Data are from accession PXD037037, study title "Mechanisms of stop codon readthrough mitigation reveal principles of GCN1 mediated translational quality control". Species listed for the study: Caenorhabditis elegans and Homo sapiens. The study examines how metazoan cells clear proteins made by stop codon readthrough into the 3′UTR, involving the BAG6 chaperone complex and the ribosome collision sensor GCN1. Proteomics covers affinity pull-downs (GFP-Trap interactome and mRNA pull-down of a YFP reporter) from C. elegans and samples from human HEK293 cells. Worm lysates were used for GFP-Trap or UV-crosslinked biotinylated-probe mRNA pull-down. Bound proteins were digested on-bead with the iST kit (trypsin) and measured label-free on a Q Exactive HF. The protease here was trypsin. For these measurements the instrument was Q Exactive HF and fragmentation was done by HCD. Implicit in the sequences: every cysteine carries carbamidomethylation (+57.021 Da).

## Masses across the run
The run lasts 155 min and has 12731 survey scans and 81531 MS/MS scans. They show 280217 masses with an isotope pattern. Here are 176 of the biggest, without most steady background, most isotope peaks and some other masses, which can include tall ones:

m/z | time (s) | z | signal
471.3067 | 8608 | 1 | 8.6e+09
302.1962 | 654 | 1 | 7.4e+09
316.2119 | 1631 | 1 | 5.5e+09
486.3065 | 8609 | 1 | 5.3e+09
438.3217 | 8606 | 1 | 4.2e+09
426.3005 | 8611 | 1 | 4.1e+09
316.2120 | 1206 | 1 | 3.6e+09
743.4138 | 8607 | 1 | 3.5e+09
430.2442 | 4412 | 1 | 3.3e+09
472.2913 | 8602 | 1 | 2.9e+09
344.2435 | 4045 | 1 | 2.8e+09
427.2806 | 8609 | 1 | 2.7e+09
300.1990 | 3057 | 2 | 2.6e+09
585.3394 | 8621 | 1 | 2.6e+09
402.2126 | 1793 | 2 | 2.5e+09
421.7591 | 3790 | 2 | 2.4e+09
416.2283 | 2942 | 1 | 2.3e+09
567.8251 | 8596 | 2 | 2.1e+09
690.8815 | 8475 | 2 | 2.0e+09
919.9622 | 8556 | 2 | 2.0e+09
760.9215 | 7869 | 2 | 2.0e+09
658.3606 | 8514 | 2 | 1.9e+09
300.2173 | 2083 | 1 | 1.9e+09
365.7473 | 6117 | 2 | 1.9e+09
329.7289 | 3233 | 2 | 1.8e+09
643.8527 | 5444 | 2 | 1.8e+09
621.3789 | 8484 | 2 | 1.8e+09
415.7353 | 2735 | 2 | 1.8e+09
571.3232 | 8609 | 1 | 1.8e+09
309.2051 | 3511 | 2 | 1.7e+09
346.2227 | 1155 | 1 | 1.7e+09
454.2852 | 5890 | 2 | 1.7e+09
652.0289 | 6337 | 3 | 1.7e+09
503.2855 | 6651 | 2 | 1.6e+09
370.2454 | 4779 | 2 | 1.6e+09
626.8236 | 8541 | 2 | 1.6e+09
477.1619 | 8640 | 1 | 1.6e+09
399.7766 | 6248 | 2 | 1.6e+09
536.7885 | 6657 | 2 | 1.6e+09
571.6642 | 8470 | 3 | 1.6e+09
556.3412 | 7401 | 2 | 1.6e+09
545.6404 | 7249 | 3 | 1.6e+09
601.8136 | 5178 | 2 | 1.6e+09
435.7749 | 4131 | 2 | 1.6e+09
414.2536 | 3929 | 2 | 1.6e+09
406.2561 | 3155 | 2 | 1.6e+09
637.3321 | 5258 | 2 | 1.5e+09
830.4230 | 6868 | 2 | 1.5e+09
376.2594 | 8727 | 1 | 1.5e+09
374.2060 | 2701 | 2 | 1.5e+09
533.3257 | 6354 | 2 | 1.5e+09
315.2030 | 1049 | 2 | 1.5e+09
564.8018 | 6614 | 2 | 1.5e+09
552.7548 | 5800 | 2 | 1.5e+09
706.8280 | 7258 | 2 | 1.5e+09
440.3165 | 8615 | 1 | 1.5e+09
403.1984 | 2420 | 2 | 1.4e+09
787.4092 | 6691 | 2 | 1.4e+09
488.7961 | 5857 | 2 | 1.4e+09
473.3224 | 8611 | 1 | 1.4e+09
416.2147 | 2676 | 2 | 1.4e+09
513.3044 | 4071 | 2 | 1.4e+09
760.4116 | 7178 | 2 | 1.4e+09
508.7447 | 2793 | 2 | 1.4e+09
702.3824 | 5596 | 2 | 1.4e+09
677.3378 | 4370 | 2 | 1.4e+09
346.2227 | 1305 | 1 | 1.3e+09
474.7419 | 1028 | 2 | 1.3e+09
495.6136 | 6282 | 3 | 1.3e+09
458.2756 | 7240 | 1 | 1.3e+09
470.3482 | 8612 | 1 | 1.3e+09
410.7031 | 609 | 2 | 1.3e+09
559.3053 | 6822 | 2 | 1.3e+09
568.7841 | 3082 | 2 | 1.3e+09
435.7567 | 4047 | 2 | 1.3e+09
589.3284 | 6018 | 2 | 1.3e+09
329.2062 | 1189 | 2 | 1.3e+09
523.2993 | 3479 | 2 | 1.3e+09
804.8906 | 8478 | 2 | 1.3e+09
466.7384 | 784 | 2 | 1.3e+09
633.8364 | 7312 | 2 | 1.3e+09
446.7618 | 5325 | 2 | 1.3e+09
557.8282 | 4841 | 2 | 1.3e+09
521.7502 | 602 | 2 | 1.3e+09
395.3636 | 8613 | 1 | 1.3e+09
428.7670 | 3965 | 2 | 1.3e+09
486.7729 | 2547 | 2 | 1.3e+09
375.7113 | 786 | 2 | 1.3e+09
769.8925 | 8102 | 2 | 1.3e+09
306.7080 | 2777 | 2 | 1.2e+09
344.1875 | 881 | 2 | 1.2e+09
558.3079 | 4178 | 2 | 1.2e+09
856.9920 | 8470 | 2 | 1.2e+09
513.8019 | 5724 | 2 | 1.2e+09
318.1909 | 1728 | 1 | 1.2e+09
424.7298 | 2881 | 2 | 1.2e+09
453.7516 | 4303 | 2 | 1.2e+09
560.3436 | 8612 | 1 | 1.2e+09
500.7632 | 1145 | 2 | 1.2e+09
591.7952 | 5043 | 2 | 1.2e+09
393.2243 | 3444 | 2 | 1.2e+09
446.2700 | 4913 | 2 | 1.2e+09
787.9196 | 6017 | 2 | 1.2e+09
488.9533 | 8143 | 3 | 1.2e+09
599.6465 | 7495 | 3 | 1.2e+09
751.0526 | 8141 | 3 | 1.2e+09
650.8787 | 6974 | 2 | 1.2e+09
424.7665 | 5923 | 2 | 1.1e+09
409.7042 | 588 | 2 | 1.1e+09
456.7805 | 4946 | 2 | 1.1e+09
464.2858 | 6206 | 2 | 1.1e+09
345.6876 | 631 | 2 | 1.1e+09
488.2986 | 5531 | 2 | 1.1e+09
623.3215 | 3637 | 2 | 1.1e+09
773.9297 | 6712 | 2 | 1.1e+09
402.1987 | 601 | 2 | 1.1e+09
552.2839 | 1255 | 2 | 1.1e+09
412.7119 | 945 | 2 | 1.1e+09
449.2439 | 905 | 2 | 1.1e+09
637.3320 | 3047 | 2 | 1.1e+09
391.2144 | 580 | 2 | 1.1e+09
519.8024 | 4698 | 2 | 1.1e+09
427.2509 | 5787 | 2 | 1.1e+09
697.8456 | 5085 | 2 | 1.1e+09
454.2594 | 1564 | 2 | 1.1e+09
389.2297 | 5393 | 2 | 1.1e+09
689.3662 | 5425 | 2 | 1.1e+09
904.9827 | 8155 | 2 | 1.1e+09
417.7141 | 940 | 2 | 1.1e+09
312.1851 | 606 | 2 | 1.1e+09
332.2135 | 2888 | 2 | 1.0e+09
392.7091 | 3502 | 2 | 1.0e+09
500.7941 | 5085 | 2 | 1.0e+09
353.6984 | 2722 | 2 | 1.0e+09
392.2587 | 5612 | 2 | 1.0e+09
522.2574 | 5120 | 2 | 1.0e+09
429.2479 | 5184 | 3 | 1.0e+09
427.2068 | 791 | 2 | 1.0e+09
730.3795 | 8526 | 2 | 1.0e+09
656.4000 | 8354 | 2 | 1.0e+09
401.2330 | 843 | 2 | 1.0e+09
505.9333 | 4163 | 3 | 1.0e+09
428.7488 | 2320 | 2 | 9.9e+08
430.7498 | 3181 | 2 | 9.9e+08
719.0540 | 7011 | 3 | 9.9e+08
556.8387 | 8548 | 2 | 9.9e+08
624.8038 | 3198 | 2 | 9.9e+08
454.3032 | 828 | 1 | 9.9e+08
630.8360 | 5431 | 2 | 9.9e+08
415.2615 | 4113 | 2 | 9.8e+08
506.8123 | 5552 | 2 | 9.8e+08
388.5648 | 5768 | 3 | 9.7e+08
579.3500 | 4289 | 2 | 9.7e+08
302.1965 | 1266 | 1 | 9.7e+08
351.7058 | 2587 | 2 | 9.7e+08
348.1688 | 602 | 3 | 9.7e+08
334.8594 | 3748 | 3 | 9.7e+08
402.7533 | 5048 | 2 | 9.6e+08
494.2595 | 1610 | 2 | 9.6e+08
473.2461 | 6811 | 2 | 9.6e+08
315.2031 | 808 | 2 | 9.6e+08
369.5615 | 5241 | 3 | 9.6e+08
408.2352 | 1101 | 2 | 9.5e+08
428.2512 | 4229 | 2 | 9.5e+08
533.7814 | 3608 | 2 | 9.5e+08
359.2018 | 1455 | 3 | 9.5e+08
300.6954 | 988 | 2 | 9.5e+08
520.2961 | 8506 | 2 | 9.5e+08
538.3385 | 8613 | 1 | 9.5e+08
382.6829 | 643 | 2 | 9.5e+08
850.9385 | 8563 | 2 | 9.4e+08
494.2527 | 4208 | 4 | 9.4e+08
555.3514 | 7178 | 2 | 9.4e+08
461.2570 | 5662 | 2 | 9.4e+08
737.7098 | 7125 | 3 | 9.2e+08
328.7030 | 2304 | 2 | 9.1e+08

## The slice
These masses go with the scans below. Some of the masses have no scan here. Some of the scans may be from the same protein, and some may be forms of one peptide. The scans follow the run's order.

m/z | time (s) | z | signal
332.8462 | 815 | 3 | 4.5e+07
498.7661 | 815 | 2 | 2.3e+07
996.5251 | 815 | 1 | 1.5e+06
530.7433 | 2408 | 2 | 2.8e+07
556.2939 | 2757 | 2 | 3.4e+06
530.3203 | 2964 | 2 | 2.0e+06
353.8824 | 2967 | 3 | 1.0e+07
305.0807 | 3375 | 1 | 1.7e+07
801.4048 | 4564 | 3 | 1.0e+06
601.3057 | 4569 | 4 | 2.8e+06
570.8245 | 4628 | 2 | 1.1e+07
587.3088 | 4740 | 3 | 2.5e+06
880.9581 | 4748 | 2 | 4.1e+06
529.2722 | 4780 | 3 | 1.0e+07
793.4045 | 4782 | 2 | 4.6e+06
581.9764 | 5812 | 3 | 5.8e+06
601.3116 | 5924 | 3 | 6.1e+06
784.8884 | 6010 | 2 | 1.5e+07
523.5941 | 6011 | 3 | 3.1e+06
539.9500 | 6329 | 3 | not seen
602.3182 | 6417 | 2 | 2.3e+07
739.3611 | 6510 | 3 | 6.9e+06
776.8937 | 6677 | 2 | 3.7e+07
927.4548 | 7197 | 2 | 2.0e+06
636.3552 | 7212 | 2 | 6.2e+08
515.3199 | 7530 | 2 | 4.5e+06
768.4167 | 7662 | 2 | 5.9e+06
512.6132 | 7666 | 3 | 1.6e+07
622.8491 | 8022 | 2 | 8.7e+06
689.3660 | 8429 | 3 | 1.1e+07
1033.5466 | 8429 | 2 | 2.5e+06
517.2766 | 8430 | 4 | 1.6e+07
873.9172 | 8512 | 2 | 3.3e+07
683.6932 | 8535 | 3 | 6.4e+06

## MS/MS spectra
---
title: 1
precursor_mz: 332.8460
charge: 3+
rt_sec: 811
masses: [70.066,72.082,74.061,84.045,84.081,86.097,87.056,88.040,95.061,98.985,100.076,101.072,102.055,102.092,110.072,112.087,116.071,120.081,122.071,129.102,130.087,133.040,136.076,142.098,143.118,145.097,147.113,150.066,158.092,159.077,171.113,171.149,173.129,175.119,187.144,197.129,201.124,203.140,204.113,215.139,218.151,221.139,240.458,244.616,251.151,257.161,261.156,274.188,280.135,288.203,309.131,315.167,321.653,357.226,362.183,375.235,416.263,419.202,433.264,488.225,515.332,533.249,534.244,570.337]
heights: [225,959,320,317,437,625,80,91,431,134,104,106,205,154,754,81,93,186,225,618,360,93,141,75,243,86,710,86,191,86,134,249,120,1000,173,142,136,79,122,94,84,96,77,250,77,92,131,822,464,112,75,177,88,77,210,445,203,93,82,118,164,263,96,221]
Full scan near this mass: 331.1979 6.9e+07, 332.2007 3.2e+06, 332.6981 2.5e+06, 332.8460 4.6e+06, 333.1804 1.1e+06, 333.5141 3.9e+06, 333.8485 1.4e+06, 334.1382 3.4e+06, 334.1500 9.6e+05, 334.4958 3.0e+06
Best hit: ELHGNATVR [90%]
Assigned peaks: 175.119 y1, 274.188 y2, 375.235 y3, 158.092 y1-NH3, 257.161 y2-NH3, 357.226 y3-H2O, 362.183 b3-H2O, 419.202 b4-H2O, 533.249 b5-H2O, 102.055 a1, 215.139 a2, 309.131 int HGN, 72.082 immonium V, 74.061 immonium T, 84.045 immonium E-H2O, 86.097 immonium L/I, 87.056 immonium N, 110.072 immonium H, 112.087 immonium R-NH3

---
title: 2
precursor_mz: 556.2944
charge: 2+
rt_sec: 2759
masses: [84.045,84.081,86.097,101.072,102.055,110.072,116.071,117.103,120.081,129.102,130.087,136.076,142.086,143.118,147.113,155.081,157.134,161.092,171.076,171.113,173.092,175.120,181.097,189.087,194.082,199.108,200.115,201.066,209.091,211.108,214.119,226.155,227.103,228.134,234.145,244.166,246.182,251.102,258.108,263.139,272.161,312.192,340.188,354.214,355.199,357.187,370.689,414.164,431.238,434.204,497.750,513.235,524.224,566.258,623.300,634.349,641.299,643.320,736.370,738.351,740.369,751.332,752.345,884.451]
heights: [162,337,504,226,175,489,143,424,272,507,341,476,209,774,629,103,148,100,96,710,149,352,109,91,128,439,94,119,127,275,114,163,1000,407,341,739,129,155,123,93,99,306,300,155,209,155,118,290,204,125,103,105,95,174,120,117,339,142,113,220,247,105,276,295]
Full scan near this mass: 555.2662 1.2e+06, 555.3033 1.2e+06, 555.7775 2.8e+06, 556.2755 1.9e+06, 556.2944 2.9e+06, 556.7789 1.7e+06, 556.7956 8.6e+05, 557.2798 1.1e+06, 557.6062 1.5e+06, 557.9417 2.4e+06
Best hit: VQSYYVQPK [99%]
Assigned peaks: 147.113 y1, 244.166 y2, 634.349 y5, 884.451 y7, 228.134 b2, 641.299 b5, 740.369 b6, 129.102 y1-H2O, 130.087 y1-NH3, 226.155 y2-H2O, 354.214 y3-H2O, 355.199 y3-NH3, 497.750 y8-H2O^2, 211.108 b2-NH3, 414.164 int SYY, 513.235 int SYYV, 84.045 immonium Q-NH3, 84.081 immonium K-NH3, 101.072 immonium Q, 136.076 immonium Y

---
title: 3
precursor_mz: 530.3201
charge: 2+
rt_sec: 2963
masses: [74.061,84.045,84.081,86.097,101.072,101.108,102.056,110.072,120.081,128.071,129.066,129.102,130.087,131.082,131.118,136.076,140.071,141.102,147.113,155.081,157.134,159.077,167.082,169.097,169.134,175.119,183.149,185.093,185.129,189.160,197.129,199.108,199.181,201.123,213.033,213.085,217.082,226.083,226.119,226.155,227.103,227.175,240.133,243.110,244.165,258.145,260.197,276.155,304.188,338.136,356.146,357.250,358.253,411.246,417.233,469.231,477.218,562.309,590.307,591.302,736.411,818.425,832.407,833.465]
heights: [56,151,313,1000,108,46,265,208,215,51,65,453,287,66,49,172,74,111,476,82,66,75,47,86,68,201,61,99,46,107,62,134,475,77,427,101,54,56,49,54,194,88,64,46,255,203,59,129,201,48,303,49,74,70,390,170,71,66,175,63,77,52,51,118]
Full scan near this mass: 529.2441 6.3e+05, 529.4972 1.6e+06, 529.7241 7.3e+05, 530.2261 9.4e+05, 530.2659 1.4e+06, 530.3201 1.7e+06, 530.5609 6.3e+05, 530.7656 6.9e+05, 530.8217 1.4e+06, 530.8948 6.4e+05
Best hit: IIPGAHNLPK [98%]
Assigned peaks: 147.113 y1, 244.165 y2, 357.250 y3, 736.411 y7, 833.465 y8, 417.233 y8^2, 227.175 b2, 129.102 y1-H2O, 130.087 y1-NH3, 226.155 y2-H2O, 199.181 a2, 226.119 int PGA, 477.218 int PGAHN, 590.307 int PGAHNL, 84.081 immonium K-NH3, 86.097 immonium L/I, 101.108 immonium K, 110.072 immonium H

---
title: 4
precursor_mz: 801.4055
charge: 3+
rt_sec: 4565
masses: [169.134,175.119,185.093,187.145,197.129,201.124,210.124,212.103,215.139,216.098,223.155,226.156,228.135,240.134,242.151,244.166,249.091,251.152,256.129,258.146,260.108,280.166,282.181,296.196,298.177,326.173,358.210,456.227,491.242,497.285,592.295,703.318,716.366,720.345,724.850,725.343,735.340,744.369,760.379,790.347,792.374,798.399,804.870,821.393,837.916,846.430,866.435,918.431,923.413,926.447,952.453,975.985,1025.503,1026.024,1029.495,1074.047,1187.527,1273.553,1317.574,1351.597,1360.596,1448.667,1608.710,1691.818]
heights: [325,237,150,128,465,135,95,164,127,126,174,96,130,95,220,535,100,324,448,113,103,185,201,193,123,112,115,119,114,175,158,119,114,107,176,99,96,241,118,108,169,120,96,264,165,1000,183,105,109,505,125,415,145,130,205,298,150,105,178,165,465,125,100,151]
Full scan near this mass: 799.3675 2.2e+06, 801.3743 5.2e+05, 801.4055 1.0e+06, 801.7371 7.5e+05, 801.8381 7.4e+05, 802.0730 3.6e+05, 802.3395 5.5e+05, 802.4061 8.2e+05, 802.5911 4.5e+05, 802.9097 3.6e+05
Best hit: PGTPVVCPPYTHRPDEQLNPK [90%]
Assigned peaks: 244.166 y2, 358.210 y3, 1691.818 y14, 846.430 y14^2, 926.447 y15^2, 975.985 y16^2, 1025.503 y17^2, 1074.047 y18^2, 716.366 y18^3, 256.129 b3, 837.916 b15^2, 226.156 y2-H2O, 228.135 a3, 280.166 int TPV-H2O, 296.196 int PVV, 298.177 int TPV, 456.227 int PVVC

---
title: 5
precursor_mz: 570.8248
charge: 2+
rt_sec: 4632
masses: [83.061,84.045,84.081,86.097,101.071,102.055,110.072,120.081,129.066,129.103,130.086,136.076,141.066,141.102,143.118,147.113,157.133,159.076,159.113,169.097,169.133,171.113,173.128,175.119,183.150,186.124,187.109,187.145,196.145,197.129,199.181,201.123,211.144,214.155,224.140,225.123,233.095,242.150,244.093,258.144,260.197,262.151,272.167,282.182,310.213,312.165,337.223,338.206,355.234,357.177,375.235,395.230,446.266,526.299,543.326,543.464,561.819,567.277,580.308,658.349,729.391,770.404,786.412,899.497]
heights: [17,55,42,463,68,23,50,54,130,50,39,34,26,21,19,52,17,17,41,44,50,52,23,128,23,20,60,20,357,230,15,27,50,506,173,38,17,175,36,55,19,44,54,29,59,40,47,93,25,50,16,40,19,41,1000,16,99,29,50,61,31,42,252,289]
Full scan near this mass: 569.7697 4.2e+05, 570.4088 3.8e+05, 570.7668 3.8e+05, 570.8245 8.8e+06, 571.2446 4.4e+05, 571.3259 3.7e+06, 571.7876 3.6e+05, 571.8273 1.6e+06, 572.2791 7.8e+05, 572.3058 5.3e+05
Best hit: QILGADPAISR [99%]
Assigned peaks: 175.119 y1, 262.151 y2, 375.235 y3, 543.326 y5, 272.167 y5^2, 658.349 y6, 729.391 y7, 786.412 y8, 899.497 y9, 242.150 b2, 355.234 b3, 526.299 y5-NH3, 224.140 b2-H2O, 225.123 b2-NH3, 337.223 b3-H2O, 338.206 b3-NH3, 395.230 b4-NH3, 580.308 b6-H2O, 101.071 a1, 214.155 a2, 561.819 p-H2O^2, 129.066 int GA, 141.102 int PA-CO, 143.118 int LG-CO, 169.097 int PA, 171.113 int LG, 173.128 int IS-CO, 201.123 int IS, 244.093 int GAD, 282.182 int PAI, 357.177 int LGAD, 84.045 immonium Q-NH3, 86.097 immonium L/I

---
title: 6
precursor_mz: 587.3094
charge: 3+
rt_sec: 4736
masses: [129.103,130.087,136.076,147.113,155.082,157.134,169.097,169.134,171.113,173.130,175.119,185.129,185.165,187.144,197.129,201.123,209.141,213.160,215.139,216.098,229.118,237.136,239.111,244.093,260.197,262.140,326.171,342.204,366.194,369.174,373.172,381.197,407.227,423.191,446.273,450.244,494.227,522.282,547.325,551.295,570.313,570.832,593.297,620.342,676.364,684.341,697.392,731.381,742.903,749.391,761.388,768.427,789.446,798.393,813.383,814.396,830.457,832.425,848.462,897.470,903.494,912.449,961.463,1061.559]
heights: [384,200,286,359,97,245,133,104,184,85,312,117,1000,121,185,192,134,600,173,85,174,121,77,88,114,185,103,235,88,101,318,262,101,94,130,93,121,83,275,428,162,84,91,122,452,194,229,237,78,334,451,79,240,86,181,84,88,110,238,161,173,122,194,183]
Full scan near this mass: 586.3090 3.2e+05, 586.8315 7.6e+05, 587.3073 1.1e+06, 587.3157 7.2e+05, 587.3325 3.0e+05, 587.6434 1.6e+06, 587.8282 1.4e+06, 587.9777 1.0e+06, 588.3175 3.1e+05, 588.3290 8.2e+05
Best hit: AIQHTPTVVENYM[Oxidation]LK [99%]
Assigned peaks: 147.113 y1, 260.197 y2, 407.227 y3, 684.341 y5, 813.383 y6, 912.449 y7, 185.129 b2, 450.244 b4, 551.295 b5, 749.391 b7, 848.462 b8, 129.103 y1-H2O, 130.087 y1-NH3, 620.342 y5-CH4SO, 731.381 b7-H2O, 366.194 b7-H2O^2, 830.457 b8-H2O, 798.393 b14-H2O^2, 157.134 a2, 136.076 immonium Y

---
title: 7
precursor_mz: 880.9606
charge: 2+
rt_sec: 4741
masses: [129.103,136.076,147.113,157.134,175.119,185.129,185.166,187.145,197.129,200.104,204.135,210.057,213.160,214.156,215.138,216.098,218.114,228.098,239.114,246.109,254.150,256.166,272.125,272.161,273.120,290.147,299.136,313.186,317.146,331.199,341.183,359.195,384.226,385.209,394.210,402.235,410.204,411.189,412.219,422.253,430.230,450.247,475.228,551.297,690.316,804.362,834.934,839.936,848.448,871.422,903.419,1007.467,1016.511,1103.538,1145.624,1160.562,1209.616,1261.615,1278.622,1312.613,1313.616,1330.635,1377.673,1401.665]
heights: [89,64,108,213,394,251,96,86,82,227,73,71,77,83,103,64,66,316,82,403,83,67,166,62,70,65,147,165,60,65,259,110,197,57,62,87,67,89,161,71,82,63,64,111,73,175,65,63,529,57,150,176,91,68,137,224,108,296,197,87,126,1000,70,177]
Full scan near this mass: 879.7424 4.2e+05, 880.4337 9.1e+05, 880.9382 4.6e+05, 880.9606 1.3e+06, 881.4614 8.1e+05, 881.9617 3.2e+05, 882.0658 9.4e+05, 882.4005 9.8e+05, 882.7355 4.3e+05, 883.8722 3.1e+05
Best hit: AIQHTPTVVENYM[Oxidation]LK selected as M+1 [40%]
Assigned peaks: 147.113 y1, 1209.616 y10, 185.129 b2, 313.186 b3, 450.247 b4, 551.297 b5, 848.448 b8, 129.103 y1-H2O, 1145.624 y10-CH4SO, 157.134 a2, 422.253 a4, 136.076 immonium Y

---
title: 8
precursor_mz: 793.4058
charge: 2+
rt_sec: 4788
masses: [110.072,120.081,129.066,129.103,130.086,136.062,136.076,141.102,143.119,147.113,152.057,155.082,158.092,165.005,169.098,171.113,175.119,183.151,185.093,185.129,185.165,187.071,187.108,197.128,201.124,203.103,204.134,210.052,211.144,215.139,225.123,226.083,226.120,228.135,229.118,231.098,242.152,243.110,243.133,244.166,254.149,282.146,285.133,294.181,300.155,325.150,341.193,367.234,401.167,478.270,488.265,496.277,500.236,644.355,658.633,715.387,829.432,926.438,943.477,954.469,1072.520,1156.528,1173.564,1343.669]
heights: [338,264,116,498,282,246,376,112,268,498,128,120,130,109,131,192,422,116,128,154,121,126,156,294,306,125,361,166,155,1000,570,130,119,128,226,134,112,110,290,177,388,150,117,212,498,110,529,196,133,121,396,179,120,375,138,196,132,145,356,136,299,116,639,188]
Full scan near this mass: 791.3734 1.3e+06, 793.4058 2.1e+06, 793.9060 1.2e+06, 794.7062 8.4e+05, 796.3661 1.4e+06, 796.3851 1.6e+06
Best hit: ELGLTENNAGVFHGK [99%]
Assigned peaks: 147.113 y1, 204.134 y2, 341.193 y3, 488.265 y4, 644.355 y6, 715.387 y7, 829.432 y8, 943.477 y9, 1072.520 y10, 1173.564 y11, 1343.669 y13, 243.133 b2, 300.155 b3, 129.103 y1-H2O, 130.086 y1-NH3, 187.108 y2-NH3, 926.438 y9-NH3, 1156.528 y11-NH3, 225.123 b2-H2O, 282.146 b3-H2O, 496.277 b5-H2O, 215.139 a2, 129.066 int AG, 143.119 int LG-CO, 171.113 int LG, 203.103 int TE-CO, 228.135 int AGV, 231.098 int TE, 243.110 int NAG, 285.133 int FH, 110.072 immonium H, 120.081 immonium F

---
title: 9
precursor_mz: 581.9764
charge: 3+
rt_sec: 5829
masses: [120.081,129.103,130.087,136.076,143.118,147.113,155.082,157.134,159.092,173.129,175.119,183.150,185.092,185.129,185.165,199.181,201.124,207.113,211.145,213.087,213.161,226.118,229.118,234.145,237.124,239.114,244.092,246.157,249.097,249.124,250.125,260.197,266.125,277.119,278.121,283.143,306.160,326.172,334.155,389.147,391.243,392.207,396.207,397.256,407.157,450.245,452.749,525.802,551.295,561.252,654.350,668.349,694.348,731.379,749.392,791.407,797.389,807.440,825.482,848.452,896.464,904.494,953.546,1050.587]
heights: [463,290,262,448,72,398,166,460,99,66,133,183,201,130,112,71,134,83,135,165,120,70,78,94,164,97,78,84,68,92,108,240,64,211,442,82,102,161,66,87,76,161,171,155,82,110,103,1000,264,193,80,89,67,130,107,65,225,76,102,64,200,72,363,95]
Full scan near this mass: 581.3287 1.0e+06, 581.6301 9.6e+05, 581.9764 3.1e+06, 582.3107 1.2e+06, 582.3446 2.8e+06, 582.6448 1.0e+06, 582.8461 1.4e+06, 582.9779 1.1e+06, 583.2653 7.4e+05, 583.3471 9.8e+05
Compared with scan 6, the neutral mass is about 16.00 Da lighter. Shared peaks include that scan's b2, b4, b5, b7, b8, y1 and y2. Moved by the same mass: scan 6's y5 to 668.349, y6 to 797.389, y7 to 896.464.
Best hit: AIQHTPTVVENYMLK [99%]
Assigned peaks: 147.113 y1, 260.197 y2, 391.243 y3, 668.349 y5, 797.389 y6, 896.464 y7, 185.129 b2, 450.245 b4, 551.295 b5, 749.392 b7, 848.452 b8, 129.103 y1-H2O, 130.087 y1-NH3, 731.379 b7-H2O, 157.134 a2, 389.147 int ENY-H2O, 407.157 int ENY, 136.076 immonium Y
Likely interfering peptide: LPGASDIIHIK (2+, m/z 582.34): 211.145 b2, 397.256 y3, 654.350 b7, 825.482 y7, 904.494 b9, 953.546 y9

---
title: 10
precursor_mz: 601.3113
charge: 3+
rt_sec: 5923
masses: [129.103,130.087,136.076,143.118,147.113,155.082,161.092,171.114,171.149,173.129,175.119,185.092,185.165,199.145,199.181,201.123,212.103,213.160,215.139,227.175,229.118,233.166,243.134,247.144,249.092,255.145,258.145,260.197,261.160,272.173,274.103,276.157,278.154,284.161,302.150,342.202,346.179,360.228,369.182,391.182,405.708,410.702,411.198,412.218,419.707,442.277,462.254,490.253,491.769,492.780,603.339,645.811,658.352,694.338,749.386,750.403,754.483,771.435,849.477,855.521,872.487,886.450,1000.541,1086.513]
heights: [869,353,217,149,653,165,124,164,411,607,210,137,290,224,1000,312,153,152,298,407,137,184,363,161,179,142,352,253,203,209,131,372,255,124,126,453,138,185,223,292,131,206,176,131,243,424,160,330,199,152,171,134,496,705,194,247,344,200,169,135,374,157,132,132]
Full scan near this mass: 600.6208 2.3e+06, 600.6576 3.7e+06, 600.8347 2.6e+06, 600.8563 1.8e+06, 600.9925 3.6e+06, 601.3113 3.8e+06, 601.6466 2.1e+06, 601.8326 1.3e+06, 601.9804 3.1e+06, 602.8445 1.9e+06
Best hit: ILTSPGFAEHGETLAMK [99%]
Assigned peaks: 147.113 y1, 278.154 y2, 749.386 y7, 886.450 y8, 645.811 y12^2, 694.338 y13^2, 227.175 b2, 129.103 y1-H2O, 130.087 y1-NH3, 199.181 a2, 302.150 int PGF

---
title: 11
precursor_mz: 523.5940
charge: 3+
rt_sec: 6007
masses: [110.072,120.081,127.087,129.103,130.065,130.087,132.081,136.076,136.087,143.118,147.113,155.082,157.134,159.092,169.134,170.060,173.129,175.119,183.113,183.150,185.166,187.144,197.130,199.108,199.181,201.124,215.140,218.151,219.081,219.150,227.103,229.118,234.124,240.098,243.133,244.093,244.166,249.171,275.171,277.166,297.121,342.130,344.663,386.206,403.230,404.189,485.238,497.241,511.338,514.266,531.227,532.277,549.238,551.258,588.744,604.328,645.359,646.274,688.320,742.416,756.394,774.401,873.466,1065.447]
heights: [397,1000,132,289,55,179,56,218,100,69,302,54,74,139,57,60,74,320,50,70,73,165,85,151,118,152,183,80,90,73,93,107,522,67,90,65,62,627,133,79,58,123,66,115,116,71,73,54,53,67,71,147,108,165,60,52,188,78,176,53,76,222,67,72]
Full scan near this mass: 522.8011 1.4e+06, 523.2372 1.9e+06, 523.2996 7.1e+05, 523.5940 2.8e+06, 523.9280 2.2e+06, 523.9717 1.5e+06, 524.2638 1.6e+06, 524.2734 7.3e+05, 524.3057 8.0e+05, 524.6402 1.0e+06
Best hit: M[Oxidation]ASTAAFVELEQGAK [99%]
Assigned peaks: 147.113 y1, 218.151 y2, 275.171 y3, 403.230 y4, 532.277 y5, 645.359 y6, 774.401 y7, 873.466 y8, 219.081 b2, 549.238 b6, 129.103 y1-H2O, 130.087 y1-NH3, 201.124 y2-NH3, 386.206 y4-NH3, 514.266 y5-H2O, 756.394 y7-H2O, 155.082 b2-CH4SO, 485.238 b6-CH4SO, 531.227 b6-H2O, 120.081 immonium F

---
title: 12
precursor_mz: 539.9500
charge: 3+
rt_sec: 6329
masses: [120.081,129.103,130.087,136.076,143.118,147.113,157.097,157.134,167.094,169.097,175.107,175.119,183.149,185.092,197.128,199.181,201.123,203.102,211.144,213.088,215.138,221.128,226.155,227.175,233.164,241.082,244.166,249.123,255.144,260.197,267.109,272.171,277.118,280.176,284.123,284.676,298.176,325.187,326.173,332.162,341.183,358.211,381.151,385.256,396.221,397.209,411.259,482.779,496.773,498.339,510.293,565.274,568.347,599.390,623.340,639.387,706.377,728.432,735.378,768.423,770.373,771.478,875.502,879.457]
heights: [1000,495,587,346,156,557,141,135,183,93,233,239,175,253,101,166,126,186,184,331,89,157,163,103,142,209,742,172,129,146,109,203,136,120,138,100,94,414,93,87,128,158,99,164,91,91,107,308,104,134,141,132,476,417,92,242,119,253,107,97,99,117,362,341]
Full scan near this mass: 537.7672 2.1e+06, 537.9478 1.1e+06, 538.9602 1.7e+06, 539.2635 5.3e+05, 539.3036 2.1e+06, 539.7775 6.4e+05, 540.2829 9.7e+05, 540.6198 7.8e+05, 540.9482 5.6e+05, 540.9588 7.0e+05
Best hit: EHNLALGIM[Oxidation]AEYIK [99%]
Assigned peaks: 147.113 y1, 260.197 y2, 623.340 y5, 770.373 y6, 267.109 b2, 381.151 b3, 565.274 b5, 735.378 b7, 129.103 y1-H2O, 130.087 y1-NH3, 706.377 y6-CH4SO, 136.076 immonium Y

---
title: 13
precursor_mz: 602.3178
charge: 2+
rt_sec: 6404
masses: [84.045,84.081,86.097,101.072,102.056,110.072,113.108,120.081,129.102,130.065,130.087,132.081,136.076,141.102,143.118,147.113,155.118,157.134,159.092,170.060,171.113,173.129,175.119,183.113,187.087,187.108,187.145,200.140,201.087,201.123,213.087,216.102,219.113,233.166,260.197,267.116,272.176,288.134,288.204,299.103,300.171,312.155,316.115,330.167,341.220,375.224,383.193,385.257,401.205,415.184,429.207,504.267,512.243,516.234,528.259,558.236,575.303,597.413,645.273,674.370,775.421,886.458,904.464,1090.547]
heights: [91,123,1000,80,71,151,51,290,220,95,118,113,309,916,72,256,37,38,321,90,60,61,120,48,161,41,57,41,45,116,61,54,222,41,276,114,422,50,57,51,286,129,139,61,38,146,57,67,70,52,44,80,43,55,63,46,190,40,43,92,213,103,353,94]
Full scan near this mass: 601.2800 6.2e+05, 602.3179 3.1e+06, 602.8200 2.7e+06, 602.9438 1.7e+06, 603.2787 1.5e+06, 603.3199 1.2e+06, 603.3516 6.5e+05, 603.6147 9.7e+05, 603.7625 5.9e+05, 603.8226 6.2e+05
Best hit: IWETVAEDLK [99%]
Assigned peaks: 147.113 y1, 260.197 y2, 375.224 y3, 504.267 y4, 575.303 y5, 674.370 y6, 775.421 y7, 904.464 y8, 1090.547 y9, 300.171 b2, 129.102 y1-H2O, 130.087 y1-NH3, 886.458 y8-H2O, 272.176 a2, 143.118 int VA-CO, 171.113 int VA, 173.129 int TV-CO, 183.113 int TV-H2O, 201.087 int AE, 201.123 int TV, 312.155 int ETV-H2O, 316.115 int AED, 330.167 int ETV, 401.205 int ETVA, 415.184 int VAED, 84.045 immonium E-H2O, 84.081 immonium K-NH3, 86.097 immonium L/I, 102.056 immonium E, 159.092 immonium W

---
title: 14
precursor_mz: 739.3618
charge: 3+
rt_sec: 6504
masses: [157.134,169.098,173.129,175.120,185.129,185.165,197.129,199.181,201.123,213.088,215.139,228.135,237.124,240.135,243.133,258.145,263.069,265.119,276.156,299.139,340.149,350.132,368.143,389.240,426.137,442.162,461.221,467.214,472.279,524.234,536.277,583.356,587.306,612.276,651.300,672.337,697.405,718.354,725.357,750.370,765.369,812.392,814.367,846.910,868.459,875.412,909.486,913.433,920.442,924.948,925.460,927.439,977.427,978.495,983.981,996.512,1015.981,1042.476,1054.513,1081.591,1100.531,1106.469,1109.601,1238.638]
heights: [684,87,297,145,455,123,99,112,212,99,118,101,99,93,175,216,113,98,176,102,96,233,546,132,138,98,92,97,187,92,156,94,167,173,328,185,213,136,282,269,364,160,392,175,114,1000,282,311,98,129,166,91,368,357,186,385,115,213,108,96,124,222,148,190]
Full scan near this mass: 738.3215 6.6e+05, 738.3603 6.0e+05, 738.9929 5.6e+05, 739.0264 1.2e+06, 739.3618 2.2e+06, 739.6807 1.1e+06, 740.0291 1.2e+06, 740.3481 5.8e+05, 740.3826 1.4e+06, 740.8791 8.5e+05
Best hit: ALIERNPDSLEYYDM[Oxidation]LEK selected as M+1 [99%]
Assigned peaks: 276.156 y2, 389.240 y3, 536.277 y4, 651.300 y5, 814.367 y6, 977.427 y7, 1106.469 y8, 1015.981 y16^2, 185.129 b2, 583.356 b5, 697.405 b6, 909.486 b8, 996.512 b9, 1109.601 b10, 1238.638 b11, 258.145 y2-H2O, 472.279 y4-CH4SO, 587.306 y5-CH4SO, 750.370 y6-CH4SO, 913.433 y7-CH4SO, 1042.476 y8-CH4SO, 983.981 y16-CH4SO^2, 978.495 b9-H2O, 157.134 a2, 426.137 int YDM[Oxidation], 442.162 int YYD

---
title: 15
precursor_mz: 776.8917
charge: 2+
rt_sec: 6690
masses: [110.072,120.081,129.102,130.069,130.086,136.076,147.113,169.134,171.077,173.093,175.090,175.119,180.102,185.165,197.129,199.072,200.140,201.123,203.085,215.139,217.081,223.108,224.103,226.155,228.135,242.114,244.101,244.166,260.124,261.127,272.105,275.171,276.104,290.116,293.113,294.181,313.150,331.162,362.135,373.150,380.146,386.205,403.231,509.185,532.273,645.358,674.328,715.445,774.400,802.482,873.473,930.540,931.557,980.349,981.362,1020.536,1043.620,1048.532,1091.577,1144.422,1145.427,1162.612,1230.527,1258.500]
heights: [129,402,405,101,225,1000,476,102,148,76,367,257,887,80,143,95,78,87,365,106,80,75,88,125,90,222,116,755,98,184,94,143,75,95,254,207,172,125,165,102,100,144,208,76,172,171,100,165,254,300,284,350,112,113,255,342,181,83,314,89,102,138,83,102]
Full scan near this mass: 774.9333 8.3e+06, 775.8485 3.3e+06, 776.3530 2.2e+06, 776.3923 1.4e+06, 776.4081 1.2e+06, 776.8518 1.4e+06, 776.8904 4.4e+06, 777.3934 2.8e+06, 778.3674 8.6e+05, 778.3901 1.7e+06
Relative to scan 11, this peptide measures about 15.99 Da lighter. Recurring here: scan 11's y1, y3, y4, y5, y6, y7 and y8. Moved by the same mass: scan 11's b2 to 203.085.
Best hit: MASTAAFVELEQGAK [99%]
Assigned peaks: 147.113 y1, 275.171 y3, 403.231 y4, 532.273 y5, 645.358 y6, 774.400 y7, 873.473 y8, 1020.536 y9, 1091.577 y10, 1162.612 y11, 203.085 b2, 290.116 b3, 129.102 y1-H2O, 130.086 y1-NH3, 200.140 y2-H2O, 201.123 y2-NH3, 386.205 y4-NH3, 272.105 b3-H2O, 373.150 b4-H2O, 175.090 a2, 242.114 int AST-H2O, 260.124 int AST, 331.162 int ASTA, 120.081 immonium F

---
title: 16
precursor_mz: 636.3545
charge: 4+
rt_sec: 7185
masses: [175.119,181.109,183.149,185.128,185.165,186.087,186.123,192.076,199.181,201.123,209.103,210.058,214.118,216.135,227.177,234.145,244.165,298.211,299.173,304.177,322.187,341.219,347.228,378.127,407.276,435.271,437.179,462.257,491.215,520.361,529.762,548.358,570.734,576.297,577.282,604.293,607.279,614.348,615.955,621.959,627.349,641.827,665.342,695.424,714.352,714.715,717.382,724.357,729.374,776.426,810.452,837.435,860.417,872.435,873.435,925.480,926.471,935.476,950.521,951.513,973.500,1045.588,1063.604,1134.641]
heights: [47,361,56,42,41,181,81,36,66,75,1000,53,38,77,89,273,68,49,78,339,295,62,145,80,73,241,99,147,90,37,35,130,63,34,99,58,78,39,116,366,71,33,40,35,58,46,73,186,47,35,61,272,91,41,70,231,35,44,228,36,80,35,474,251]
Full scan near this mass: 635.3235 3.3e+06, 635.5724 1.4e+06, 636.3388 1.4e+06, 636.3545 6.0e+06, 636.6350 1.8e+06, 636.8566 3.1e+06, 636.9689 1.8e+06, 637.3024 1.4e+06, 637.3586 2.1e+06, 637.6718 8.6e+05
Best hit: no reliable match
A peptide near this m/z would explain some peaks: HALIIFDDLSK (2+, m/z 636.36): 209.103 b2, 234.145 y2, 322.187 b3, 347.228 y3, 435.271 b4, 462.257 y4, 548.358 b5, 577.282 y5, 695.424 b6, 810.452 b7, 837.435 y7, 925.480 b8, 950.521 y8, 1063.604 y9, 1134.641 y10

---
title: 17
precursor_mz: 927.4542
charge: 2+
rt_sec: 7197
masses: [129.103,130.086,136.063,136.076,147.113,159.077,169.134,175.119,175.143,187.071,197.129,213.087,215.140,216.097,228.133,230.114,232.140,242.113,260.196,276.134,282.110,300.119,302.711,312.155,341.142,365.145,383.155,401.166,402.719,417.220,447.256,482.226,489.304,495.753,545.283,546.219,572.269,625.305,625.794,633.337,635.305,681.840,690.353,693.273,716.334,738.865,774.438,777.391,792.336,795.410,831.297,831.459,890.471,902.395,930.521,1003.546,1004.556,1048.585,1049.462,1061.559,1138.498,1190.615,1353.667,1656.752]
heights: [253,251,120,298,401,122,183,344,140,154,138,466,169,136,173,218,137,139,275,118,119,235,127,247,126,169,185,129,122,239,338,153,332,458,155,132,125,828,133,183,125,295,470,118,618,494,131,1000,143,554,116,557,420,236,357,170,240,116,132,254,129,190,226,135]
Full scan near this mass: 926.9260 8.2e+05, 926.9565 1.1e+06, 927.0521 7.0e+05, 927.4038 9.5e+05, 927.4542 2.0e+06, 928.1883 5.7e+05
Best hit: VPDSTYEMVGGLDTQIK selected as M+1 [99%]
Assigned peaks: 147.113 y1, 260.196 y2, 489.304 y4, 774.438 y7, 831.459 y8, 930.521 y9, 1061.559 y10, 1190.615 y11, 1353.667 y12, 1656.752 y15, 197.129 b2, 312.155 b3, 792.336 b7, 129.103 y1-H2O, 130.086 y1-NH3, 482.226 b5-H2O, 169.134 a2, 228.133 int GGL, 282.110 int PDS-H2O, 300.119 int PDS, 401.166 int PDST, 693.273 int PDSTYE, 136.076 immonium Y

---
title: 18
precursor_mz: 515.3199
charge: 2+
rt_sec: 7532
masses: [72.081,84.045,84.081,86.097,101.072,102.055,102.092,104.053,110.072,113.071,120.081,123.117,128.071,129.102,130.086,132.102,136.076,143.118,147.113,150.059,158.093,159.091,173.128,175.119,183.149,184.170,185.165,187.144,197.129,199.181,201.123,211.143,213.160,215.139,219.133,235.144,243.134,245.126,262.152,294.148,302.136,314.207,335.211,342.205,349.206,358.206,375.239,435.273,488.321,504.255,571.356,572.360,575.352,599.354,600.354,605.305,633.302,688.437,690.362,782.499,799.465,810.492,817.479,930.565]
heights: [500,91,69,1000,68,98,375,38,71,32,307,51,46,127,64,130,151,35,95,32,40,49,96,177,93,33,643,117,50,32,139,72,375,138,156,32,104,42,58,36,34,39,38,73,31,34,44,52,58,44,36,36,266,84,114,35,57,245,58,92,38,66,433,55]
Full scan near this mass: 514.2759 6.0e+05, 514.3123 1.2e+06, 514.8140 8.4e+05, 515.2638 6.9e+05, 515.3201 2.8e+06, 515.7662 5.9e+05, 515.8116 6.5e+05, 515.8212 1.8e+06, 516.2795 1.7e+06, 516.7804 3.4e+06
Best hit: VLEISLLSR [99%]
Assigned peaks: 175.119 y1, 262.152 y2, 375.239 y3, 488.321 y4, 575.352 y5, 688.437 y6, 817.479 y7, 930.565 y8, 213.160 b2, 342.205 b3, 158.093 y1-NH3, 245.126 y2-NH3, 358.206 y3-NH3, 799.465 y7-H2O, 185.165 a2, 314.207 a3, 173.128 int IS-CO, 201.123 int IS, 215.139 int LE-CO, 243.134 int LE, 72.081 immonium V, 84.045 immonium E-H2O, 86.097 immonium L/I, 102.055 immonium E

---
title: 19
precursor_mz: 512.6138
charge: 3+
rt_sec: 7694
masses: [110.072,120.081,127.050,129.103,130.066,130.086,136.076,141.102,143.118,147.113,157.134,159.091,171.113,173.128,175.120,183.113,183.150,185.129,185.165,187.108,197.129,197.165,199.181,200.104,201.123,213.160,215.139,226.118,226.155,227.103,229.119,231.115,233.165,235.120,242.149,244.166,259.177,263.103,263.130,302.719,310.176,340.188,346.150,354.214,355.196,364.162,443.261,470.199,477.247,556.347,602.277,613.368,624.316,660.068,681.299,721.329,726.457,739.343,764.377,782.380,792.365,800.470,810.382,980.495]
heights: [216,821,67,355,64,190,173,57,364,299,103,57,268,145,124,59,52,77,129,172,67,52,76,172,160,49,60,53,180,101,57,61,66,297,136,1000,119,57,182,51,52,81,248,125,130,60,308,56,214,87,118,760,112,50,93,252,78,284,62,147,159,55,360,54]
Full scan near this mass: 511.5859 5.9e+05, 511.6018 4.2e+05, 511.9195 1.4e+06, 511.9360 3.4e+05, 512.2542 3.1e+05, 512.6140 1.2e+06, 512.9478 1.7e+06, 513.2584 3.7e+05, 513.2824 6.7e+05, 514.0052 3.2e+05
Best hit: HPELFDALGIAQPK [99%]
Assigned peaks: 147.113 y1, 244.166 y2, 443.261 y4, 556.347 y5, 613.368 y6, 726.457 y7, 235.120 b2, 364.162 b3, 477.247 b4, 624.316 b5, 739.343 b6, 810.382 b7, 980.495 b9, 129.103 y1-H2O, 130.086 y1-NH3, 226.155 y2-H2O, 354.214 y3-H2O, 355.196 y3-NH3, 346.150 b3-H2O, 721.329 b6-H2O, 792.365 b7-H2O, 143.118 int LG-CO, 157.134 int AL-CO, 171.113 int LG, 185.129 int AL, 200.104 int AQ, 226.118 int QP, 227.103 int PE, 242.149 int ALG, 263.103 int FD, 340.188 int PEL, 110.072 immonium H, 120.081 immonium F

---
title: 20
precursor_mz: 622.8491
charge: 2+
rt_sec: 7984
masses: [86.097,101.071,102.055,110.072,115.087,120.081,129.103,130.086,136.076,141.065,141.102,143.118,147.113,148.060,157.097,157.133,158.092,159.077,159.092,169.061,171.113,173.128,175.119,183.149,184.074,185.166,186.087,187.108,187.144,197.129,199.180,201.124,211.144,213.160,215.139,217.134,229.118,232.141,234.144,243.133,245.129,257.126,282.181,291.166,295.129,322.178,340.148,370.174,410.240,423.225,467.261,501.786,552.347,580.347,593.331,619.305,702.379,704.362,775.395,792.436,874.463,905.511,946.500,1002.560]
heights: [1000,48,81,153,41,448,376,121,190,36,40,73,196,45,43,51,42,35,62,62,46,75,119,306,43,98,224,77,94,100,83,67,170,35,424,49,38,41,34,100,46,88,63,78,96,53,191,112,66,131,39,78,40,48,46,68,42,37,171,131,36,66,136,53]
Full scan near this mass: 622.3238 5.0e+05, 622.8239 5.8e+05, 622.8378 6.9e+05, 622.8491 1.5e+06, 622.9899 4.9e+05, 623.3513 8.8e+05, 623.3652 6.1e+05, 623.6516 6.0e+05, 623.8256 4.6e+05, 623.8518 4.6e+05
Best hit: ELPLAQGIKFE [99%]
Assigned peaks: 148.060 y1, 295.129 y2, 423.225 y3, 593.331 y5, 792.436 y7, 905.511 y8, 1002.560 y9, 501.786 y9^2, 243.133 b2, 704.362 y6-NH3, 775.395 y7-NH3, 322.178 b3-H2O, 102.055 a1, 215.139 a2, 143.118 int GI-CO, 158.092 int QG-CO, 171.113 int GI, 183.149 int LP-CO, 186.087 int QG, 211.144 int LP, 257.126 int AQG, 282.181 int PLA, 410.240 int PLAQ, 467.261 int PLAQG, 580.347 int PLAQGI, 86.097 immonium L/I, 101.071 immonium Q, 120.081 immonium F

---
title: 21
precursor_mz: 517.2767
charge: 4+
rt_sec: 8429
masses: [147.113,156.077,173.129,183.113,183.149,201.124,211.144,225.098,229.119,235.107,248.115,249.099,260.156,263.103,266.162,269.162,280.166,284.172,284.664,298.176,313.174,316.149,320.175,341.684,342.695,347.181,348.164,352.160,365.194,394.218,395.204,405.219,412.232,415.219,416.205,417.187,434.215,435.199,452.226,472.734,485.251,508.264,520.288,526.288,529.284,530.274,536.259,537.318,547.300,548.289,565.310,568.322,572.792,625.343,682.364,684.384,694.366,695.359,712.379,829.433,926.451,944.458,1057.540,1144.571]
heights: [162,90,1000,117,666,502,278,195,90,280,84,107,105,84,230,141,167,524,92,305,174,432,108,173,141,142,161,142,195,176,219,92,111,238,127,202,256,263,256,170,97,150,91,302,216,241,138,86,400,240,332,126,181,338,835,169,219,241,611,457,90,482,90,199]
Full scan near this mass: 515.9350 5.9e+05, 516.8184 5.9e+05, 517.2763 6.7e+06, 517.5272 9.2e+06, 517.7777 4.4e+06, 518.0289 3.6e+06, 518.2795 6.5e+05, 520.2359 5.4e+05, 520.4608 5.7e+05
Best hit: QVHSLFPLSLDFGGGVQHK [99%]
Assigned peaks: 147.113 y1, 284.172 y2, 412.232 y3, 568.322 y5, 284.664 y5^2, 625.343 y6, 313.174 y6^2, 682.364 y7, 341.684 y7^2, 829.433 y8, 415.219 y8^2, 944.458 y9, 472.734 y9^2, 1057.540 y10, 1144.571 y11, 572.792 y11^2, 365.194 b3, 452.226 b4, 565.310 b5, 712.379 b6, 405.219 b7^2, 266.162 y2-H2O, 394.218 y3-H2O, 395.204 y3-NH3, 926.451 y9-H2O, 347.181 b3-H2O, 348.164 b3-NH3, 434.215 b4-H2O, 435.199 b4-NH3, 547.300 b5-H2O, 548.289 b5-NH3, 694.366 b6-H2O, 695.359 b6-NH3, 537.318 a5, 684.384 a6, 173.129 int SL-CO, 183.113 int SL-H2O, 183.149 int PL-CO, 201.124 int SL, 211.144 int PL, 225.098 int HS, 229.119 int LD, 235.107 int DF-CO, 263.103 int DF, 280.166 int PLS-H2O, 298.176 int PLS, 316.149 int SLD, 485.251 int HSLF, 526.288 int PLSLD

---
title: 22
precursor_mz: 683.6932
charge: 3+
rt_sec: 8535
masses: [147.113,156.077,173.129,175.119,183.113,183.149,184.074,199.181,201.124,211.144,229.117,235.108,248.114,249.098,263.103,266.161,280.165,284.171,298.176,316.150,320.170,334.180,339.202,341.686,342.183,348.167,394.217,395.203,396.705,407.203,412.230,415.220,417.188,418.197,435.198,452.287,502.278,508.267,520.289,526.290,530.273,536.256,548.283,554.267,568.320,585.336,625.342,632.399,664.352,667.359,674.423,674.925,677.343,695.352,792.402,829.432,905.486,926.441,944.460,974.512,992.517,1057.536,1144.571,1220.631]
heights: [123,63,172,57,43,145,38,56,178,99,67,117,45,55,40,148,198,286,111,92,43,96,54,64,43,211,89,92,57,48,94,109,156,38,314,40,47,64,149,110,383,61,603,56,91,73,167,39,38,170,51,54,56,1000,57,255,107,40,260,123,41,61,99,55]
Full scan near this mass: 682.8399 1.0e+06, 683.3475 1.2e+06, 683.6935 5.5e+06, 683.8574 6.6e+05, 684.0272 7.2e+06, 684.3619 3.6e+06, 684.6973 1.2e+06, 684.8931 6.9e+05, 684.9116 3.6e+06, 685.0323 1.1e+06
Against scan 21, the neutral mass is about 17.02 Da lighter. Recurring here: that scan's y5, y6, y7^2, y8, y8^2, y9, y10 and y11. Moved by the same mass, divided by the ion's charge: scan 21's b3 to 348.167, b4 to 435.198, b5 to 548.283, b6 to 695.352, b7^2 to 396.705.
Best hit: [Gln->pyro-Glu]-QVHSLFPLSLDFGGGVQHK [99%]
Assigned peaks: 147.113 y1, 284.171 y2, 412.230 y3, 568.320 y5, 625.342 y6, 341.686 y7^2, 829.432 y8, 415.220 y8^2, 944.460 y9, 1057.536 y10, 1144.571 y11, 348.167 b3, 435.198 b4, 548.283 b5, 695.352 b6, 792.402 b7, 396.705 b7^2, 905.486 b8, 992.517 b9, 1220.631 b11, 266.161 y2-H2O, 394.217 y3-H2O, 395.203 y3-NH3, 926.441 y9-H2O, 417.188 b4-H2O, 530.273 b5-H2O, 677.343 b6-H2O, 974.512 b9-H2O, 183.113 a2, 320.170 a3, 407.203 a4, 520.289 a5, 667.359 a6, 173.129 int SL-CO, 183.149 int PL-CO, 201.124 int SL, 211.144 int PL, 229.117 int LD, 235.108 int DF-CO, 263.103 int DF, 280.165 int PLS-H2O, 298.176 int PLS, 316.150 int SLD, 526.290 int PLSLD

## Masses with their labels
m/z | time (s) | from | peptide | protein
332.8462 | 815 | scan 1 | ELHGNATVR | vha-5
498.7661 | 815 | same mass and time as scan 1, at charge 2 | ELHGNATVR | vha-5
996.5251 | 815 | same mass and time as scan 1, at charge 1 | ELHGNATVR | vha-5
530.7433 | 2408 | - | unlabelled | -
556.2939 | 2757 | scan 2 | VQSYYVQPK | fut-3
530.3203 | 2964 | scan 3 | IIPGAHNLPK | dhs-30
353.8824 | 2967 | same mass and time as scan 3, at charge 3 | IIPGAHNLPK | dhs-30
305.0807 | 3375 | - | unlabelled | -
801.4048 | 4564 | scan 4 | PGTPVVCPPYTHRPDEQLNPK | mars-1
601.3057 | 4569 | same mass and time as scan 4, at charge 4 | PGTPVVCPPYTHRPDEQLNPK | mars-1
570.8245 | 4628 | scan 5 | QILGADPAISR | mccc-2 (or a close relative)
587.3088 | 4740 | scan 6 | AIQHTPTVVENYM[Oxidation]LK | hpo-29
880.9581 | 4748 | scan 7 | AIQHTPTVVENYM[Oxidation]LK selected as M+1 (only a guess) | hpo-29, if the peptide is right
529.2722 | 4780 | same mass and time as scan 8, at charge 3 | ELGLTENNAGVFHGK | alh-9
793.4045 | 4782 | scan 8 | ELGLTENNAGVFHGK | alh-9
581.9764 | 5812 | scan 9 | AIQHTPTVVENYMLK | hpo-29
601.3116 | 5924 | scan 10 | ILTSPGFAEHGETLAMK | hpo-29
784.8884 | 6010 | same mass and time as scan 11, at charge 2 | M[Oxidation]ASTAAFVELEQGAK | mars-1
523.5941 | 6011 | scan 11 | M[Oxidation]ASTAAFVELEQGAK | mars-1
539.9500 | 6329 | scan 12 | EHNLALGIM[Oxidation]AEYIK | hpo-29
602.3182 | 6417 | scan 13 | IWETVAEDLK | mars-1
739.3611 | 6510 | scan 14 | ALIERNPDSLEYYDM[Oxidation]LEK selected as M+1 | hpo-29
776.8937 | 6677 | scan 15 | MASTAAFVELEQGAK | mars-1
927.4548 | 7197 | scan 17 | VPDSTYEMVGGLDTQIK selected as M+1 | a variant or close relative of rpt-6
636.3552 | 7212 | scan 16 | unlabelled | -
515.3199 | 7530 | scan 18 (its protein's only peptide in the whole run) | VLEISLLSR | Ras modification protein ERF4 (Q9U204) (rests on one peptide)
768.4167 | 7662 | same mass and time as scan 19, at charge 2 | HPELFDALGIAQPK | rpt-6
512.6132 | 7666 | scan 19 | HPELFDALGIAQPK | rpt-6
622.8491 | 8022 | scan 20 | ELPLAQGIKFE | alh-9
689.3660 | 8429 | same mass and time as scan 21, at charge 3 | QVHSLFPLSLDFGGGVQHK | hpo-29
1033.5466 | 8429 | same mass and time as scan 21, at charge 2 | QVHSLFPLSLDFGGGVQHK | hpo-29
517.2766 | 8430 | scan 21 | QVHSLFPLSLDFGGGVQHK | hpo-29
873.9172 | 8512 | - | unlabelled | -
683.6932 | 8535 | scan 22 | [Gln->pyro-Glu]-QVHSLFPLSLDFGGGVQHK | hpo-29

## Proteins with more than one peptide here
- Scans 4, 11, 13 and 15: 3 peptides of Methionine--tRNA ligase, cytoplasmic (mars-1, Q20970). These scans cover residues 624-638, 852-872 and 875-884 of its 917 residues.
- Scans 6, 9, 10, 12, 14, 21 and 22: 5 peptides of N-alpha-acetyltransferase 16, NatA auxiliary subunit (hpo-29, Q8WTL6). These scans cover residues 43-59, 170-183, 254-271, 409-423 and 822-840 of its 852 residues. Scan 7 may belong here too.
- Scans 8 and 20: 2 peptides of Putative aldehyde dehydrogenase family 7 member A1 homolog (alh-9, P46562). These scans cover residues 34-48 and 521-531 of its 531 residues.
- Scans 17 and 19: 2 peptides of 26S proteasome regulatory subunit 8 (rpt-6, Q9XTT9) or of its close relatives.